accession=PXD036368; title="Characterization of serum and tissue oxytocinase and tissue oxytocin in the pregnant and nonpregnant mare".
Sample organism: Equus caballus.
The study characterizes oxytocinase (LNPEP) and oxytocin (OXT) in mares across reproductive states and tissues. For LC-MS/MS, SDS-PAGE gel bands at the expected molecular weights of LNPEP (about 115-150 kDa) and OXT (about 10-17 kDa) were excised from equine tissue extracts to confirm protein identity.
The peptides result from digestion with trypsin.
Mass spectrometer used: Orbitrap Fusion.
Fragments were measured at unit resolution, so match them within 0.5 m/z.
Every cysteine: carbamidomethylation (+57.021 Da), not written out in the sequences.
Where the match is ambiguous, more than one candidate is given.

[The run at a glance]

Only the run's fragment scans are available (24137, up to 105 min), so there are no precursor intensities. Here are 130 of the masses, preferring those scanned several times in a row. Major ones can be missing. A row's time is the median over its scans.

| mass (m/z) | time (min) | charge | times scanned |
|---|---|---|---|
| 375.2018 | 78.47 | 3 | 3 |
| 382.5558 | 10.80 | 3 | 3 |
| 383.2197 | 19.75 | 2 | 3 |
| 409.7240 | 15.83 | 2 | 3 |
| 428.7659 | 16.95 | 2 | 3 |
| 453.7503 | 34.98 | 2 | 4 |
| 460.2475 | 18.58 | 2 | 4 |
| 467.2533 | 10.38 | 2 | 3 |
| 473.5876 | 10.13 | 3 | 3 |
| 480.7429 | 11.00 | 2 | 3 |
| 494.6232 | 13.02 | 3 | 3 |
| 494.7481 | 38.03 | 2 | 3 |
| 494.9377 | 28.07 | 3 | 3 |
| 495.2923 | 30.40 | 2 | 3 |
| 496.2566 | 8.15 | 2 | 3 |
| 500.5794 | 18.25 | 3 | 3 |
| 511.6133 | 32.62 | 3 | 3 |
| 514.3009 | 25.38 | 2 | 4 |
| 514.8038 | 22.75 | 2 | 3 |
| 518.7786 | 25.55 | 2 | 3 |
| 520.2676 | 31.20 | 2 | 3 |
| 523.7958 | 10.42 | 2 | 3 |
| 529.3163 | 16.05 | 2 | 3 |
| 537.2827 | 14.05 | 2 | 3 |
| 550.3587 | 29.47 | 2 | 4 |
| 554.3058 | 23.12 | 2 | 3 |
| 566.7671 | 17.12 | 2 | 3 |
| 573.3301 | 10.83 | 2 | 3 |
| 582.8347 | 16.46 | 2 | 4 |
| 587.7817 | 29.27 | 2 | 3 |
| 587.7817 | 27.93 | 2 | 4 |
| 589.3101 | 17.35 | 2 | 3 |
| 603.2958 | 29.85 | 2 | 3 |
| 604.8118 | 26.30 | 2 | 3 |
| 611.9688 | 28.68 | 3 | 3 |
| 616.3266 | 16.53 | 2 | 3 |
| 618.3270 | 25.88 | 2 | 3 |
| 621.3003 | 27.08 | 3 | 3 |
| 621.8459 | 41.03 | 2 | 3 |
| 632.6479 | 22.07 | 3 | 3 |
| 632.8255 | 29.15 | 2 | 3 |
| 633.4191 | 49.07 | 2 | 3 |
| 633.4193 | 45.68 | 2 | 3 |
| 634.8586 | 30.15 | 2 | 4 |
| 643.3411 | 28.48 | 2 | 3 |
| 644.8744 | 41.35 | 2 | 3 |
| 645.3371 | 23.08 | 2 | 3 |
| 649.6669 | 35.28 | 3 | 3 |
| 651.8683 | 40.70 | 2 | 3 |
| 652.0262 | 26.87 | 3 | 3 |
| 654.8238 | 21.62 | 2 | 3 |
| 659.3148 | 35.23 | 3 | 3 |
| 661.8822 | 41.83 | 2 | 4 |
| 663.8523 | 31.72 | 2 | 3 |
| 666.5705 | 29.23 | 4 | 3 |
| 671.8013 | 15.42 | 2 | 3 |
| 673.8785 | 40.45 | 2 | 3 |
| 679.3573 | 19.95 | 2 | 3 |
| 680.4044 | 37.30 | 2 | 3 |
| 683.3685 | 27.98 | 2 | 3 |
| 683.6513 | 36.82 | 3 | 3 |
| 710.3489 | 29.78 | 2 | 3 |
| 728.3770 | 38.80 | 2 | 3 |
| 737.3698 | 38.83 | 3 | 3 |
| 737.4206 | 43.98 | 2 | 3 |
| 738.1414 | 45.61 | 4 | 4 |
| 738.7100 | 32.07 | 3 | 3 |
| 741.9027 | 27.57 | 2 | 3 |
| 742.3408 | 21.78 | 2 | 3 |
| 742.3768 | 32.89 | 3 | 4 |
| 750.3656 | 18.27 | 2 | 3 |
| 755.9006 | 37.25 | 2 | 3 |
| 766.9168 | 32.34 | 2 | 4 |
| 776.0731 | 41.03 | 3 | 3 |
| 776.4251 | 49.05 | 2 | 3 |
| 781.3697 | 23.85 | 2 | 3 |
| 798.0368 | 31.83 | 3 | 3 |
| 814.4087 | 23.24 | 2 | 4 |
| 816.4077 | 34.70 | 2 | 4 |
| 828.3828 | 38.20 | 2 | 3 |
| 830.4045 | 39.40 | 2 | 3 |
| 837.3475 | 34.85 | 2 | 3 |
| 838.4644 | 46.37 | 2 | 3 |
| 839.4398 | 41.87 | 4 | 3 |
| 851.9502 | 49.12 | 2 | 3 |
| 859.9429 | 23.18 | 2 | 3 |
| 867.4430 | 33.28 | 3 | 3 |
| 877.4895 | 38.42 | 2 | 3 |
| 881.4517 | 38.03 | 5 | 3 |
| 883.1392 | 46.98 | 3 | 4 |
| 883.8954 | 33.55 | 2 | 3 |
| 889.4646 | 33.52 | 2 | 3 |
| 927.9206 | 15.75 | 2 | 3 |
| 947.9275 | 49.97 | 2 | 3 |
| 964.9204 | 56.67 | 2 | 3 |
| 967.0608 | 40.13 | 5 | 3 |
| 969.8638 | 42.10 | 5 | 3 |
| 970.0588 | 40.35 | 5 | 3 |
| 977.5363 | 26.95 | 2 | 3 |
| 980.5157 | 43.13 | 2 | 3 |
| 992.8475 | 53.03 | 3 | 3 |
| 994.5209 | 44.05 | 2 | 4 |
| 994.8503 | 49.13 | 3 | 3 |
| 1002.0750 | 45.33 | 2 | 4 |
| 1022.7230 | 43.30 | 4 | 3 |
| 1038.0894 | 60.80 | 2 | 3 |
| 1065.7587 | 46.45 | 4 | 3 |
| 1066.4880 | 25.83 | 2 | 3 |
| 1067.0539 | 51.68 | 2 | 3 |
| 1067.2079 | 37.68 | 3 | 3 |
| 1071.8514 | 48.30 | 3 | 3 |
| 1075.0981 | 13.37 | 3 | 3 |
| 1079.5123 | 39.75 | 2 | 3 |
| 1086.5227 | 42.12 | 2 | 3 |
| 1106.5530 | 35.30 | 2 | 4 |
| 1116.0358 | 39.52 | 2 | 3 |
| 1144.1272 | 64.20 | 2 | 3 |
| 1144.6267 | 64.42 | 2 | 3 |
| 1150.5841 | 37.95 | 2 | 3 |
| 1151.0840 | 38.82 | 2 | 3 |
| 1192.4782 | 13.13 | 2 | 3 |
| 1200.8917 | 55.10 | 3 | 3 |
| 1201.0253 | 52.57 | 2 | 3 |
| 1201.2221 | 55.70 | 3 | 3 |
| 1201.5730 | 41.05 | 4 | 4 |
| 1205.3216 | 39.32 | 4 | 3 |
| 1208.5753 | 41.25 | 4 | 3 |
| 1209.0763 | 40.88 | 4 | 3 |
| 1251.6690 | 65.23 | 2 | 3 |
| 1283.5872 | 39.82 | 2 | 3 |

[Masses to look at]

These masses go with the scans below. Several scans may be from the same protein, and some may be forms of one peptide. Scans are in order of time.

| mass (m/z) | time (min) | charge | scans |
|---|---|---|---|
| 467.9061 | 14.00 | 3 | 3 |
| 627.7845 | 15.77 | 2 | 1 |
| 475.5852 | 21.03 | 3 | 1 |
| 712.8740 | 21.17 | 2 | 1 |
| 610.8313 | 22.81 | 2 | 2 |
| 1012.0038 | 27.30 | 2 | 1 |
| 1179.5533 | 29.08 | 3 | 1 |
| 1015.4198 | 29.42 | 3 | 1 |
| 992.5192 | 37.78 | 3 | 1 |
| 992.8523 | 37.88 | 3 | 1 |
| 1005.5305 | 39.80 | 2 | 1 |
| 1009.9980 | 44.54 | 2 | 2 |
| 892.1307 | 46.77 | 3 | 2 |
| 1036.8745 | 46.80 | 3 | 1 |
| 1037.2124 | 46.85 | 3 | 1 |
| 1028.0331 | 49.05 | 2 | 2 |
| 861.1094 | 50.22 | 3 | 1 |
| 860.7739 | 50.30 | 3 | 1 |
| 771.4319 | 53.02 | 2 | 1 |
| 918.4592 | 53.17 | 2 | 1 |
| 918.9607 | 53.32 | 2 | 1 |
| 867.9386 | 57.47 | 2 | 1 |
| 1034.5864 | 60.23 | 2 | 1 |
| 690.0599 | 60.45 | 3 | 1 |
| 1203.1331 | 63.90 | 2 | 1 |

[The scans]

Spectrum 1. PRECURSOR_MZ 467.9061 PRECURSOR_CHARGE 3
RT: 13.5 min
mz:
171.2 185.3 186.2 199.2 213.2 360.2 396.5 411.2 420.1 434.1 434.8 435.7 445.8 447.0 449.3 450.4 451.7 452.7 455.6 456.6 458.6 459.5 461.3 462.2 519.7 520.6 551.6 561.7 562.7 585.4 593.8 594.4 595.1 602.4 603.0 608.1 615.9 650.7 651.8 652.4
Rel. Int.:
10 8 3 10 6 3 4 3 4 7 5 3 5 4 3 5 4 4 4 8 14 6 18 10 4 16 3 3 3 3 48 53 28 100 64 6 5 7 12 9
Identified fragments:
y11^2: 602.4
y12^2: 651.8
b2: 199.2
a2: 171.2
Best candidate: VVGAHSLEEM[Oxidation]VSK [0.85]
From: 6-phosphogluconate dehydrogenase, decarboxylating (PGD, A0A9L0TPP8)

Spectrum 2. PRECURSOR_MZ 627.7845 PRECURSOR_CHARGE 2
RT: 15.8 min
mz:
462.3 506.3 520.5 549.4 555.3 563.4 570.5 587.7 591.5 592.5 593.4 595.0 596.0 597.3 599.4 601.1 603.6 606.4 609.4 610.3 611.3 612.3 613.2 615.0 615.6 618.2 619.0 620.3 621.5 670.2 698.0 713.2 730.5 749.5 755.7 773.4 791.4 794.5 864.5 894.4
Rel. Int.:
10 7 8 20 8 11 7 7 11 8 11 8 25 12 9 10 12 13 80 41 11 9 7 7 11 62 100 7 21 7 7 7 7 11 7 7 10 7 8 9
Identified fragments:
y4: 462.3
y5: 549.4
y7: 749.5
y8: 864.5
b4: 506.3
b5: 593.4
p-18^2: 619.0
Best candidate: M[Oxidation]DQDSLSSSLR [0.99]
From: a variant or close relative of Squalene synthase (FDFT1, F6T8T2)

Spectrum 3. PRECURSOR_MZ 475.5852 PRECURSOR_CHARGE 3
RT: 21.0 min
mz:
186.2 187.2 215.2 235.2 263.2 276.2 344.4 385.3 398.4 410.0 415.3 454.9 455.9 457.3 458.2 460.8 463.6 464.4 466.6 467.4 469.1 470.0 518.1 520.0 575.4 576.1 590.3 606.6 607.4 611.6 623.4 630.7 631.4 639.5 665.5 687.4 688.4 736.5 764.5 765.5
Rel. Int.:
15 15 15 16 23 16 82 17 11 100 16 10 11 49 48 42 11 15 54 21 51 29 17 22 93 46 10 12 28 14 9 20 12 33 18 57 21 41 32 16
Identified fragments:
y7^2: 410.0
y9^2: 518.1
y10^2: 575.4
y11^2: 639.5
b2: 276.2
b5: 607.4
b5-17: 590.3
Best candidate: FQDTDGKYLLPK [0.95]
From: 6-phosphogluconate dehydrogenase, decarboxylating (PGD, A0A9L0TPP8)

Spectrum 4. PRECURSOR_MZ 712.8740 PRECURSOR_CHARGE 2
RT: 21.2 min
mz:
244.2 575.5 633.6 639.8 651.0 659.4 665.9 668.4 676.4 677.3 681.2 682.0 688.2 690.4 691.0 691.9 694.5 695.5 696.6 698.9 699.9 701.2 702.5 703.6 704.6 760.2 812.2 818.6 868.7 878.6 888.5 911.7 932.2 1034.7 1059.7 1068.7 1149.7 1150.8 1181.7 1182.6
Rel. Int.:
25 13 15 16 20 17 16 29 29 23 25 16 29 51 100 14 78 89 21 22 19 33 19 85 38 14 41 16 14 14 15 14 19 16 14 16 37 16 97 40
Identified fragments:
y2: 244.2
y5: 633.6
y7: 818.6
y9: 1034.7
y10: 1149.7
y10^2: 575.5
b9: 1068.7
b10: 1181.7
y11^2 or b11^2: 639.8
p-18^2: 703.6
y10 13C: 1150.8
b10 13C: 1182.6
Best candidate: FQDTDGKYLLPK [0.98]
From: 6-phosphogluconate dehydrogenase, decarboxylating (PGD, A0A9L0TPP8)

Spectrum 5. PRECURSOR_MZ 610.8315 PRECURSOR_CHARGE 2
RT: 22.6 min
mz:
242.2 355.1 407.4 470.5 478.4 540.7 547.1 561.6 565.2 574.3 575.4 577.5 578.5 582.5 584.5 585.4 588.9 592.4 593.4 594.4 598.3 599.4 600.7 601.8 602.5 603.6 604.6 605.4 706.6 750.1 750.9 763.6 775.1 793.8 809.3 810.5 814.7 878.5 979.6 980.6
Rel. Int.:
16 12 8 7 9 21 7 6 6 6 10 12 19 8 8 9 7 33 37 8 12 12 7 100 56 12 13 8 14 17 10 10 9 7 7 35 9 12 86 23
Identified fragments:
y3: 407.4
y4: 478.4
y5: 577.5
y7: 763.6
y8: 878.5
y9: 979.6
b2: 242.2
p-18^2: 601.8
y9 13C: 980.6
Best candidate: IQTDSVVAM[Oxidation]LK [0.99]
From: hydroxymethylbilane synthase (HMBS, A0A3Q2H2I1)

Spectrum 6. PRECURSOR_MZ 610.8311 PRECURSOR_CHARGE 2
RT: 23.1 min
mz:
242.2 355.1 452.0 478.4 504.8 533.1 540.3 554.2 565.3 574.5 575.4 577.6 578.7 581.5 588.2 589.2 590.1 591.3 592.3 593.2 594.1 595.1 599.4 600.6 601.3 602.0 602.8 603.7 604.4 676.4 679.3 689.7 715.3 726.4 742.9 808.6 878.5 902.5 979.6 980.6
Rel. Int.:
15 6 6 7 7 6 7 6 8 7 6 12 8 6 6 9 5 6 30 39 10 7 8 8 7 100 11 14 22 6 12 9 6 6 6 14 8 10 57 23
The same precursor as scan 5. Recurring here: that scan's b2, y4, y5, y8 and y9.
Identified fragments:
y4: 478.4
y5: 577.6
y6: 676.4
y8: 878.5
y9: 979.6
b2: 242.2
b7-17: 726.4
p-18^2: 602.0
y9 13C: 980.6
Best candidate: IQTDSVVAM[Oxidation]LK [0.99]
From: hydroxymethylbilane synthase (HMBS, A0A3Q2H2I1)

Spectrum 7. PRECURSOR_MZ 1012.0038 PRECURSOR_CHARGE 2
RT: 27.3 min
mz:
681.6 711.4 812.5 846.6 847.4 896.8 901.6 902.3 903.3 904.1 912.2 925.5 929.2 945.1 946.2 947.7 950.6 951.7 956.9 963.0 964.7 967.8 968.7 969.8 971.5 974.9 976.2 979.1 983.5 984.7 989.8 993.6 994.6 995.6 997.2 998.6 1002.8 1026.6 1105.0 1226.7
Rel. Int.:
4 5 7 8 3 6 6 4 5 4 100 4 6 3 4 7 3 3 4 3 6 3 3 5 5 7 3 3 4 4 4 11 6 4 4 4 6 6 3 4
Identified fragments:
y6: 711.4
y7: 812.5
y8: 925.5
y9: 1026.6
y11: 1226.7
y16^2: 912.2
Best candidate: SLPQQNESLTLTGYQTDK [0.90]
From: Cystatin A (CSTA, F6YCC0)

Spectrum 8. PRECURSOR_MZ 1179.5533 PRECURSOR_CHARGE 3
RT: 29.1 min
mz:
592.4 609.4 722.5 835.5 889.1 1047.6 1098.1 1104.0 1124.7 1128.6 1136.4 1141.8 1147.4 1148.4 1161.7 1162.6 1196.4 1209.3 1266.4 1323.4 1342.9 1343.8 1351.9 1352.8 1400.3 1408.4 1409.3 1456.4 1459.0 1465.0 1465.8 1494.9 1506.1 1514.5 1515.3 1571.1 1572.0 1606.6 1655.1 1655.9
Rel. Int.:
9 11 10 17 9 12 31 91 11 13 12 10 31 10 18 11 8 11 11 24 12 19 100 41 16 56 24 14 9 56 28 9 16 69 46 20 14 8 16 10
Identified fragments:
y9: 1047.6
y21^2: 1209.3
y22^2: 1266.4
y23^2: 1323.4
y24^2: 1351.9
y25^2: 1408.4
y26^2: 1465.0
y27^2: 1514.5
y28^2: 1571.1
y29^2: 1606.6
y30^2: 1655.1
y30^3: 1104.0
y31^3: 1141.8
b6: 609.4
b7: 722.5
b8: 835.5
b27^2: 1459.0
b6-17: 592.4
Best candidate: NNPAIVIIGNNGQFHYDHQNDGANQALASCQR [0.90]
From: Lectin, mannose binding 1 (LMAN1, F6WCE5)

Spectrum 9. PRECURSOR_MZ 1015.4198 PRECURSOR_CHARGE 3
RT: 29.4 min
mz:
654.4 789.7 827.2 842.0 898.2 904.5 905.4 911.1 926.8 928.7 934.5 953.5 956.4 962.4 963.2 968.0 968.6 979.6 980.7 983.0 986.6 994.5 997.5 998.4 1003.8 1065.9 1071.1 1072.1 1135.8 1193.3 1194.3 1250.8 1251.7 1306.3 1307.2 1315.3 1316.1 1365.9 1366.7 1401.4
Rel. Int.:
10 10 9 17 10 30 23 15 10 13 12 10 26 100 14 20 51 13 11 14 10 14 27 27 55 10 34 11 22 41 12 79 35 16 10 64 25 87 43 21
Identified fragments:
y12^2: 654.4
y15^2: 842.0
y17^2: 956.4
y19^2: 1071.1
y20^2: 1135.8
y21^2: 1193.3
y22^2: 1250.8
y23^2: 1315.3
y24^2: 1365.9
y24^3: 911.1
y25^2: 1401.4
y25^3: 934.5
b9: 904.5
Best candidate: AATATEDDEDDDIDLFGSDEEEDKEAAK [0.90]
From: Elongation factor 1-delta (EEF1D, A0A9L0TU59)

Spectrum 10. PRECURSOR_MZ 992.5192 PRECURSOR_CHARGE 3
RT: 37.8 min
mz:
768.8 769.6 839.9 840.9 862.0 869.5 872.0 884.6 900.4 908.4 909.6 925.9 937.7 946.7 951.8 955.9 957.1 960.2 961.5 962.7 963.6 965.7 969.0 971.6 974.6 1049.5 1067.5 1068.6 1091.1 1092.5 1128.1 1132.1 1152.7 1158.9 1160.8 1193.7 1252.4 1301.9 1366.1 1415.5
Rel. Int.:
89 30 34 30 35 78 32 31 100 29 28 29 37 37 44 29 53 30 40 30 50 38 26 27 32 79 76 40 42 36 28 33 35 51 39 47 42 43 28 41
Identified fragments:
y9: 908.4
y12: 1193.7
y23^2: 1132.1
y24^2: 1160.8
b25^2: 1252.4
b26^2: 1301.9
b28^2: 1366.1
b29^2: 1415.5
Best candidate: RLEAADGGLDSAELAAELGVEHQAVVGAVK [0.90]
From: Phenylalanine--tRNA ligase alpha subunit (FARSA, A0A9L0TTT1)

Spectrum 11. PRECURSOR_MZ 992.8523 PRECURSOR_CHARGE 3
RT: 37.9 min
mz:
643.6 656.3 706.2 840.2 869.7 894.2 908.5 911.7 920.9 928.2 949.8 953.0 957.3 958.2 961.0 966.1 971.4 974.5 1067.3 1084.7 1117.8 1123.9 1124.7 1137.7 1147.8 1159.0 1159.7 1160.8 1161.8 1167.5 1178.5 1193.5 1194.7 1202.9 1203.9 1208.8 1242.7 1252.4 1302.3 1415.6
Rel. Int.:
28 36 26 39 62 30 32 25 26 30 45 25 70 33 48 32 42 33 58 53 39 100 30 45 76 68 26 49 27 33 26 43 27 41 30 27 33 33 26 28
Identified fragments:
y9: 908.5
y12: 1193.5
y24^2: 1160.8
b6: 656.3
b19^2: 920.9
b23^2: 1167.5
b24^2: 1202.9
b25^2: 1252.4
b29^2: 1415.6
b19-18^2: 911.7
y7 or b13^2: 643.6
y12 13C: 1194.7
Best candidate: RLEAADGGLDSAELAAELGVEHQAVVGAVK as its M+1 isotope [0.55]
From: Phenylalanine--tRNA ligase alpha subunit (FARSA, A0A9L0TTT1), if the peptide is right

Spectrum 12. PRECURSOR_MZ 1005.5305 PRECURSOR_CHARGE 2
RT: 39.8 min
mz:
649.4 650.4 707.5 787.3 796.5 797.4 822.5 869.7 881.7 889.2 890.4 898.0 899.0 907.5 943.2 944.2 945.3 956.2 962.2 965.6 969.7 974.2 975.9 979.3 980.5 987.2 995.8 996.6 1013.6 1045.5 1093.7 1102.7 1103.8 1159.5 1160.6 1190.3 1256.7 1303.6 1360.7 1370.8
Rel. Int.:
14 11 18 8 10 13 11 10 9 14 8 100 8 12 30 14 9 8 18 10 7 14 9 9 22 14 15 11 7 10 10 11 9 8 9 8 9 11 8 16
Identified fragments:
y5: 650.4
y6: 707.5
y7: 822.5
y9: 980.5
y10: 1093.7
y11: 1256.7
y12: 1370.8
b12: 1303.6
b13: 1360.7
b9-17: 1013.6
Best candidate: LNLEAVNYLSAN[Deamidated]GDFKIK [0.90]
From: Galectin (A0A9L0RP68)

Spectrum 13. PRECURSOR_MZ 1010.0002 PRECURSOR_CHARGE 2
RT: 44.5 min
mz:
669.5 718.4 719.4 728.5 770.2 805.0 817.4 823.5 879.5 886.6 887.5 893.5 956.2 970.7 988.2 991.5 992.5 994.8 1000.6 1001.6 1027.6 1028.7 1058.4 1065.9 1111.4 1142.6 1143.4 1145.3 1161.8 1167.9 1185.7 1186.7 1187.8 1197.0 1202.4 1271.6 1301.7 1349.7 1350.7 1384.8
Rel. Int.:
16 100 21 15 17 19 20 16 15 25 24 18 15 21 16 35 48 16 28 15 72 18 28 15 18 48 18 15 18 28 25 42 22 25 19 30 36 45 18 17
Identified fragments:
y6: 718.4
y7: 817.4
y9: 1027.6
y10: 1142.6
y11: 1271.6
y12: 1384.8
b9: 992.5
b12: 1301.7
y6 13C: 719.4
y9 13C: 1028.7
Best candidate: LFSASELEDPLVGEDLER [0.90]
From: Squalene synthase (FDFT1, F6T8T2)

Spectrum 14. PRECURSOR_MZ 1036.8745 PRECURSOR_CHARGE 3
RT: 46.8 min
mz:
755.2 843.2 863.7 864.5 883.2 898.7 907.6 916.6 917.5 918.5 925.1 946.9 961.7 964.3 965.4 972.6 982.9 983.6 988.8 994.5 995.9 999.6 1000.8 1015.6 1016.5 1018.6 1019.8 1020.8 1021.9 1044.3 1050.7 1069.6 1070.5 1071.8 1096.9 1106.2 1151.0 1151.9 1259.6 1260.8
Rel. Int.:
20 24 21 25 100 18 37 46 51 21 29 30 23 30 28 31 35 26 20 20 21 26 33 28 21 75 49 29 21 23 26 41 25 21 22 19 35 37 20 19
Identified fragments:
y9: 916.6
y12: 1259.6
b14^2: 755.2
b17^2: 925.1
b18^2: 982.9
b20^2: 1096.9
b10 or y20^2: 1069.6
y12 13C: 1260.8
Best candidate: KKEPVGDESVPENVLNLDDLTADALANLK as its M+1 isotope [0.55]
From: Serine--tRNA ligase, cytoplasmic (SARS1, F7BTP3), if the peptide is right

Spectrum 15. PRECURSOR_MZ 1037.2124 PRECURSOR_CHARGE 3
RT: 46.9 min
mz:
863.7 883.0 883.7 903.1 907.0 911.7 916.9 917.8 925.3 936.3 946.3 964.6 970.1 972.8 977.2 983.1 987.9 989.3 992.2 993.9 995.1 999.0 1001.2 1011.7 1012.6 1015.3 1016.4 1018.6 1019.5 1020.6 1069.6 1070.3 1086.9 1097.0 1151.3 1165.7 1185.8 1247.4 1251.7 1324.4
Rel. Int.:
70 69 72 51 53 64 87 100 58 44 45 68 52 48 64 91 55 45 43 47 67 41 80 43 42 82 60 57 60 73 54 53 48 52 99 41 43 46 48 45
Identified fragments: none made
Best candidate: none found

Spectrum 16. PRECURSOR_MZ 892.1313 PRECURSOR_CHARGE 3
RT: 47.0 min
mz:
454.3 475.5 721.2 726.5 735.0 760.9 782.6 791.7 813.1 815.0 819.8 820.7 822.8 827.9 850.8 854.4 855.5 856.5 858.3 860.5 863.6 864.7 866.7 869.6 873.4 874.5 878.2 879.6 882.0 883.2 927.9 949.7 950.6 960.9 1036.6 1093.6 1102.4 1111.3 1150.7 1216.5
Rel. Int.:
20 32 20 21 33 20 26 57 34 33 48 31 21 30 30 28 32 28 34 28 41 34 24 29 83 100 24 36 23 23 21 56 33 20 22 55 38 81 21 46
Identified fragments:
y4: 454.3
y9: 949.7
y10: 1036.6
b12^2: 735.0
b14^2: 819.8
b15^2: 863.6
b17^2: 960.9
b20^2: 1111.3
b22^2: 1216.5
b15-18^2: 854.4
b21-18^2: 1150.7
b4 or y9^2: 475.5
y15^2 or b13^2: 791.7
y11 or b9: 1093.6
y9 13C: 950.6
Best candidate: TIPYSDRLFEM[Oxidation]VLGSPPDSVPLPK [0.90]
From: MICOS complex subunit MIC60 (IMMT, F6R6Y0)

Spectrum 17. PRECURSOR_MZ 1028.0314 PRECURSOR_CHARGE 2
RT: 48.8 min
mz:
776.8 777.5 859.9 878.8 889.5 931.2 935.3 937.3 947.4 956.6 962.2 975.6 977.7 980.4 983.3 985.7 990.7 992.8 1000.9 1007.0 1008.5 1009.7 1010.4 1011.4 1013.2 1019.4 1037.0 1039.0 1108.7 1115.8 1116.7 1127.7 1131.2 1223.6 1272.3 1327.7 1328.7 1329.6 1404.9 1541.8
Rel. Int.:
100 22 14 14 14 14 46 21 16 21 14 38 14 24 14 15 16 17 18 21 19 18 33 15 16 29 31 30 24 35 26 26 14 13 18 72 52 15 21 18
Identified fragments:
y9: 1115.8
y11: 1327.7
y13: 1541.8
y15^2: 878.8
y16^2: 935.3
y17^2: 992.8
p-18^2: 1019.4
y9 13C: 1116.7
y11 13C: 1328.7
Best candidate: ADLTITLPDGYSFKFPNR [0.90]
From: Galectin (A0A9L0RP68)

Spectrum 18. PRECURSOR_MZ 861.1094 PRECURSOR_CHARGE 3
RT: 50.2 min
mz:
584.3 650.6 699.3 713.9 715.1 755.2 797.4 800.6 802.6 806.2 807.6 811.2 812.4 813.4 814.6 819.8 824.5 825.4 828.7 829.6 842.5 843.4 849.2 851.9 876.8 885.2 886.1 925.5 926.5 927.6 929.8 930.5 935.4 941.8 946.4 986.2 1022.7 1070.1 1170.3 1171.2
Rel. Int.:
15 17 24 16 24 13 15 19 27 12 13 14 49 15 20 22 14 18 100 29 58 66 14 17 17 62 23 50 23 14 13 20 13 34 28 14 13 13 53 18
Identified fragments:
y4: 584.3
y5: 699.3
y6: 812.4
y7: 925.5
y13^2: 811.2
y15^2: 946.4
y19^2: 1170.3
b11^2: 650.6
b12^2: 715.1
b14^2: 828.7
b15^2: 885.2
b16^2: 941.8
y6 13C: 813.4
y7 13C: 926.5
Best candidate: IKDAFDRNPELENLLLDDFFR as its M+1 isotope [0.90]
From: 6-phosphogluconate dehydrogenase, decarboxylating (PGD, A0A9L0TPP8)

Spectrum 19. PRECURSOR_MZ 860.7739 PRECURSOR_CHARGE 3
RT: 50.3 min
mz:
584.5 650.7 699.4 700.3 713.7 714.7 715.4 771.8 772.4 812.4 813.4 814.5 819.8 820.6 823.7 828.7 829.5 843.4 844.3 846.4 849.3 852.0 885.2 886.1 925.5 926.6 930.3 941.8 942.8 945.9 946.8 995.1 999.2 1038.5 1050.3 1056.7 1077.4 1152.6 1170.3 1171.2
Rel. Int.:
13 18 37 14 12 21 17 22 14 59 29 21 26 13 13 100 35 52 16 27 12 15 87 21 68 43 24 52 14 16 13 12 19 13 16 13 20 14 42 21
Identified fragments:
y5: 699.4
y6: 812.4
y7: 925.5
y8: 1038.5
y9: 1152.6
y15^2: 945.9
y17^2: 1077.4
y19^2: 1170.3
b7: 846.4
b11^2: 650.7
b12^2: 714.7
b13^2: 771.8
b14^2: 828.7
b15^2: 885.2
b16^2: 941.8
b17^2: 999.2
b18^2: 1056.7
y5 13C: 700.3
y6 13C: 813.4
y7 13C: 926.6
Best candidate: IKDAFDRNPELENLLLDDFFR [0.99]
From: 6-phosphogluconate dehydrogenase, decarboxylating (PGD, A0A9L0TPP8)

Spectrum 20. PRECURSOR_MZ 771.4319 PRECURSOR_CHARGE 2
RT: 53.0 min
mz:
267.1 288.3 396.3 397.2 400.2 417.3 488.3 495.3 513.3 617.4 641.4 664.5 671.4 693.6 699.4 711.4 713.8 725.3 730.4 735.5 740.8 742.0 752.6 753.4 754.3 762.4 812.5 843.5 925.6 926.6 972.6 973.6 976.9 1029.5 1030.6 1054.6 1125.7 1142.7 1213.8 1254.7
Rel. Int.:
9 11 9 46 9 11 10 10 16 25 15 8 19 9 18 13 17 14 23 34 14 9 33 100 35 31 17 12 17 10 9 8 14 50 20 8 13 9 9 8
Identified fragments:
y2: 288.3
y3: 417.3
y4: 488.3
y5: 617.4
y6: 730.4
y7: 843.5
y8: 972.6
y9: 1029.5
y10: 1142.7
y11: 1213.8
b4: 400.2
b5: 513.3
b7: 699.4
b8: 812.5
b9: 925.6
b10: 1054.6
b11: 1125.7
b12: 1254.7
b5-18: 495.3
y12^2 or a7: 671.4
p-18^2: 762.4
b9 13C: 926.6
y9 13C: 1030.6
Best candidate: SLQALGEIIEAELR [0.99]
From: Phenylalanine--tRNA ligase alpha subunit (FARSA, A0A9L0TTT1)

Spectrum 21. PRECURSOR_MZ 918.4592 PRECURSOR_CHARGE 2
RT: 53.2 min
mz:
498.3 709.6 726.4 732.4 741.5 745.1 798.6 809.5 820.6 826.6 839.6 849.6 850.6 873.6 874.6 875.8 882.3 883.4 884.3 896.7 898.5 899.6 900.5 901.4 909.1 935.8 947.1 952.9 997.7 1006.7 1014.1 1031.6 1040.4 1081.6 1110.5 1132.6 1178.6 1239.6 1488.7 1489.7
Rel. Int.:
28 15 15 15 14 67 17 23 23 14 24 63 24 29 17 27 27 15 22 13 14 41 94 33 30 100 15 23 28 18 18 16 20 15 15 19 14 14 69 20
Identified fragments:
y4: 498.3
y6: 726.4
y7: 839.6
y8: 952.9
y9: 1081.6
y12: 1488.7
y12^2: 745.1
y13^2: 809.5
b7: 884.3
b8: 997.7
b9: 1110.5
b10: 1239.6
p-18^2: 909.1
y12 13C: 1489.7
Best candidate: AFEPYFEILEVYSTK [0.99]
From: Sphingosine-1-phosphate lyase 1 (SGPL1, A0A9L0TC41)

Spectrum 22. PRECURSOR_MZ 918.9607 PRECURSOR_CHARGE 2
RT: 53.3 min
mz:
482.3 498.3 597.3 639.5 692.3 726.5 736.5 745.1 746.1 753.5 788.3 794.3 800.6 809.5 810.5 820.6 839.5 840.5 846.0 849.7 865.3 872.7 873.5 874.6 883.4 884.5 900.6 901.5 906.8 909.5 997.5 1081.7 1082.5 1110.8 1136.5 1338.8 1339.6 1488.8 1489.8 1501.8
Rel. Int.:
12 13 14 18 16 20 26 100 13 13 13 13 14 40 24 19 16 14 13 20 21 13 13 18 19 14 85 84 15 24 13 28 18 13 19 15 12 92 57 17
Identified fragments:
y4: 498.3
y5: 597.3
y6: 726.5
y7: 839.5
y9: 1081.7
y12: 1488.8
y12^2: 745.1
y13^2: 809.5
b7: 884.5
b8: 997.5
b9: 1110.8
b11: 1338.8
b12: 1501.8
y13-18^2: 800.6
p-18^2: 909.5
y9 13C: 1082.5
b11 13C: 1339.6
y12 13C: 1489.8
Best candidate: AFEPYFEILEVYSTK as its M+1 isotope [0.99]
From: Sphingosine-1-phosphate lyase 1 (SGPL1, A0A9L0TC41)

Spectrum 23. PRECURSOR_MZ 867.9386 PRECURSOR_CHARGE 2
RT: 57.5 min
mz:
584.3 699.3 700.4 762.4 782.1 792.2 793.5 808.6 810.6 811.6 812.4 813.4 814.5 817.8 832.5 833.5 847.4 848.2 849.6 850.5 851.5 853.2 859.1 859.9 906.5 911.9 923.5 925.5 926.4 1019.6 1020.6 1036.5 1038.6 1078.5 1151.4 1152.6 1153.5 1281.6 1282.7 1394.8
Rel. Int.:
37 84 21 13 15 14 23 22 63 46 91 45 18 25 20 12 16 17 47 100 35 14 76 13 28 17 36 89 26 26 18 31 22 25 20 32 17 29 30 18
Compared with scan 19, the neutral mass is about 845.44 Da lighter. Recurring here: that scan's y5, y6, y7, y8 and y9.
Identified fragments:
y4: 584.3
y5: 699.3
y6: 812.4
y7: 925.5
y8: 1038.6
y9: 1152.6
y10: 1281.6
y11: 1394.8
y12^2: 762.4
b8: 923.5
b9: 1036.5
b7-17: 793.5
b8-17: 906.5
b9-17: 1019.6
p-18^2: 859.1
y5 13C: 700.4
y6 13C: 813.4
y7 13C: 926.4
y9 13C: 1153.5
Best candidate: NPELENLLLDDFFR [0.99]
From: 6-phosphogluconate dehydrogenase, decarboxylating (PGD, A0A9L0TPP8)

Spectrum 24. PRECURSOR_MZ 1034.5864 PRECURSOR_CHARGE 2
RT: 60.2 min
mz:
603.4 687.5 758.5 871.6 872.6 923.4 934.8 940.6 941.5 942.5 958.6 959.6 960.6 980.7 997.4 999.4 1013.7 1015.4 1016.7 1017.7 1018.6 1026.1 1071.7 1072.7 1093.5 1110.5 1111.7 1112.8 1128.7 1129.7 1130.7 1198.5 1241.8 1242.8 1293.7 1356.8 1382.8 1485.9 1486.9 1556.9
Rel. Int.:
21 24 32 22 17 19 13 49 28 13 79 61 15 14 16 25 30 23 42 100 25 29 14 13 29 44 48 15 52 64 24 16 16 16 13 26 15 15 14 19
Identified fragments:
y6: 687.5
y7: 758.5
y8: 871.6
y9: 958.6
y10: 1071.7
y11: 1128.7
y12: 1241.8
y18^2: 934.8
b9: 940.6
b11: 1110.5
b9-17: 923.4
b11-17: 1093.5
b13-17: 1293.7
b9 13C: 941.5
y9 13C: 959.6
Best candidate: EAQLAAENLGISLANLLLSK [0.90]
From: hydroxymethylbilane synthase (HMBS, A0A3Q2H2I1)

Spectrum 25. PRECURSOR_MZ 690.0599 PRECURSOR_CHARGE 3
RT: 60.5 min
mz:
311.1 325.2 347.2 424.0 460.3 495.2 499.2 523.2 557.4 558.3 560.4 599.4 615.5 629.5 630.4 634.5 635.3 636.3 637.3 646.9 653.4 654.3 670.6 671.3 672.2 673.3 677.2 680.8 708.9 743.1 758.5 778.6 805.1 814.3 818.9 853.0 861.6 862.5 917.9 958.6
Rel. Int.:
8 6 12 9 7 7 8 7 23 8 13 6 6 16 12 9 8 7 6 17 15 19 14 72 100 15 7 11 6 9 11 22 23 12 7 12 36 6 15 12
Identified fragments:
y3: 347.2
y4: 460.3
y7: 758.5
y9: 958.6
y14^2: 743.1
y15^2: 778.6
y16^2: 814.3
b10^2: 499.2
b12^2: 599.4
b17^2: 861.6
b18^2: 917.9
b3-18: 311.1
b5-18: 495.2
b13-18^2: 646.9
b16^2 or y16-18^2: 805.1
Best candidate: EAQLAAENLGISLANLLLSK [0.90]
From: hydroxymethylbilane synthase (HMBS, A0A3Q2H2I1)

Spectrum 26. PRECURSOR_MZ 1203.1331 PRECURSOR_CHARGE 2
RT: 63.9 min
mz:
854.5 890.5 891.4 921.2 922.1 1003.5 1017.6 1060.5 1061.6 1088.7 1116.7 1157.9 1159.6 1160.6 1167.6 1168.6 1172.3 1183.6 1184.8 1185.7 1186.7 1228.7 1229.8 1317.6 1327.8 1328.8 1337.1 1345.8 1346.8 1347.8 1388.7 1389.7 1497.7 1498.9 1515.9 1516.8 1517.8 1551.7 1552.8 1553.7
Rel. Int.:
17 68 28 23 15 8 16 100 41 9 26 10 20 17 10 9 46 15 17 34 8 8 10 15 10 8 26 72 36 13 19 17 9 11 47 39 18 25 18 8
Identified fragments:
y8: 890.5
y9: 1003.5
y10: 1060.5
y11: 1159.6
y13: 1317.6
y14: 1388.7
y15: 1551.7
b8: 854.5
b9: 1017.6
b10: 1088.7
b13: 1345.8
b15: 1515.9
b12-18: 1228.7
b13-18: 1327.8
b15-17: 1498.9
y8 13C: 891.4
y10 13C: 1061.6
y11 13C: 1160.6
b13 13C: 1346.8
y14 13C: 1389.7
b15 13C: 1516.8
y15 13C: 1552.8
Best candidate: QIVDILTAYASAVGIGTTQVQQE [0.90]
From: MICOS complex subunit MIC60 (IMMT, F6R6Y0)

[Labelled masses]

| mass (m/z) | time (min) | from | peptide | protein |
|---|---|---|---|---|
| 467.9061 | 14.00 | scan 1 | VVGAHSLEEM[Oxidation]VSK | PGD |
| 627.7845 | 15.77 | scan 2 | M[Oxidation]DQDSLSSSLR | a variant or close relative of FDFT1 |
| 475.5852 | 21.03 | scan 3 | FQDTDGKYLLPK | PGD |
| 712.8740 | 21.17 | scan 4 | FQDTDGKYLLPK | PGD |
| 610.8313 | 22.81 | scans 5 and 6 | IQTDSVVAM[Oxidation]LK | HMBS |
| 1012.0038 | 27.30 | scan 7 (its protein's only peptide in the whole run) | SLPQQNESLTLTGYQTDK | CSTA (rests on one peptide) |
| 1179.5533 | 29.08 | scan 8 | NNPAIVIIGNNGQFHYDHQNDGANQALASCQR | LMAN1 |
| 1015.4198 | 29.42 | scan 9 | AATATEDDEDDDIDLFGSDEEEDKEAAK | EEF1D |
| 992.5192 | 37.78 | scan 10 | RLEAADGGLDSAELAAELGVEHQAVVGAVK | FARSA |
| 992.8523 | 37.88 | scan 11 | RLEAADGGLDSAELAAELGVEHQAVVGAVK as its M+1 isotope (uncertain) | FARSA, if the peptide is right |
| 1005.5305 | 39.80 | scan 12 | LNLEAVNYLSAN[Deamidated]GDFKIK | Galectin (A0A9L0RP68) |
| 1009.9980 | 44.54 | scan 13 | LFSASELEDPLVGEDLER | FDFT1 |
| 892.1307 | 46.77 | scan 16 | TIPYSDRLFEM[Oxidation]VLGSPPDSVPLPK | IMMT |
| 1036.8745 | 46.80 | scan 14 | KKEPVGDESVPENVLNLDDLTADALANLK as its M+1 isotope (uncertain) | SARS1, if the peptide is right |
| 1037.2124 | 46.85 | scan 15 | unknown | - |
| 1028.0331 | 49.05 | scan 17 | ADLTITLPDGYSFKFPNR | Galectin (A0A9L0RP68) |
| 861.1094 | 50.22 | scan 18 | IKDAFDRNPELENLLLDDFFR as its M+1 isotope | PGD |
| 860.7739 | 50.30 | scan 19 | IKDAFDRNPELENLLLDDFFR | PGD |
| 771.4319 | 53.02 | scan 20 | SLQALGEIIEAELR | FARSA |
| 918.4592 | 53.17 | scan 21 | AFEPYFEILEVYSTK | SGPL1 |
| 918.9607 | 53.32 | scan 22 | AFEPYFEILEVYSTK as its M+1 isotope | SGPL1 |
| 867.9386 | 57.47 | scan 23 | NPELENLLLDDFFR | PGD |
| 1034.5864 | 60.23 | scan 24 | EAQLAAENLGISLANLLLSK | HMBS |
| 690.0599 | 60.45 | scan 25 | EAQLAAENLGISLANLLLSK | HMBS |
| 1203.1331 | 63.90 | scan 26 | QIVDILTAYASAVGIGTTQVQQE | IMMT |

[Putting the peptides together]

- Scans 1, 3, 4, 18, 19 and 23: 4 peptides of 6-phosphogluconate dehydrogenase, decarboxylating (PGD, A0A9L0TPP8). These scans cover residues 109-121, 299-310 and 433-453 of its 540 residues.
- Scans 2 and 13: 2 peptides of Squalene synthase (FDFT1, F6T8T2) or of its close relatives.
- Scans 5, 6, 24 and 25: 2 peptides of hydroxymethylbilane synthase (HMBS, A0A3Q2H2I1). These scans cover residues 33-43 and 308-327 of its 343 residues.
- Scans 10 and 20: 2 peptides of Phenylalanine--tRNA ligase alpha subunit (FARSA, A0A9L0TTT1). These scans cover residues 41-84 of its 536 residues. Scan 11 may belong here too.
- Scans 12 and 17: 2 peptides of Galectin (A0A9L0RP68). These scans cover residues 95-130 of its 149 residues.
- Scans 16 and 26: 2 peptides of MICOS complex subunit MIC60 (IMMT, F6R6Y0). These scans cover residues 78-101 and 734-756 of its 756 residues.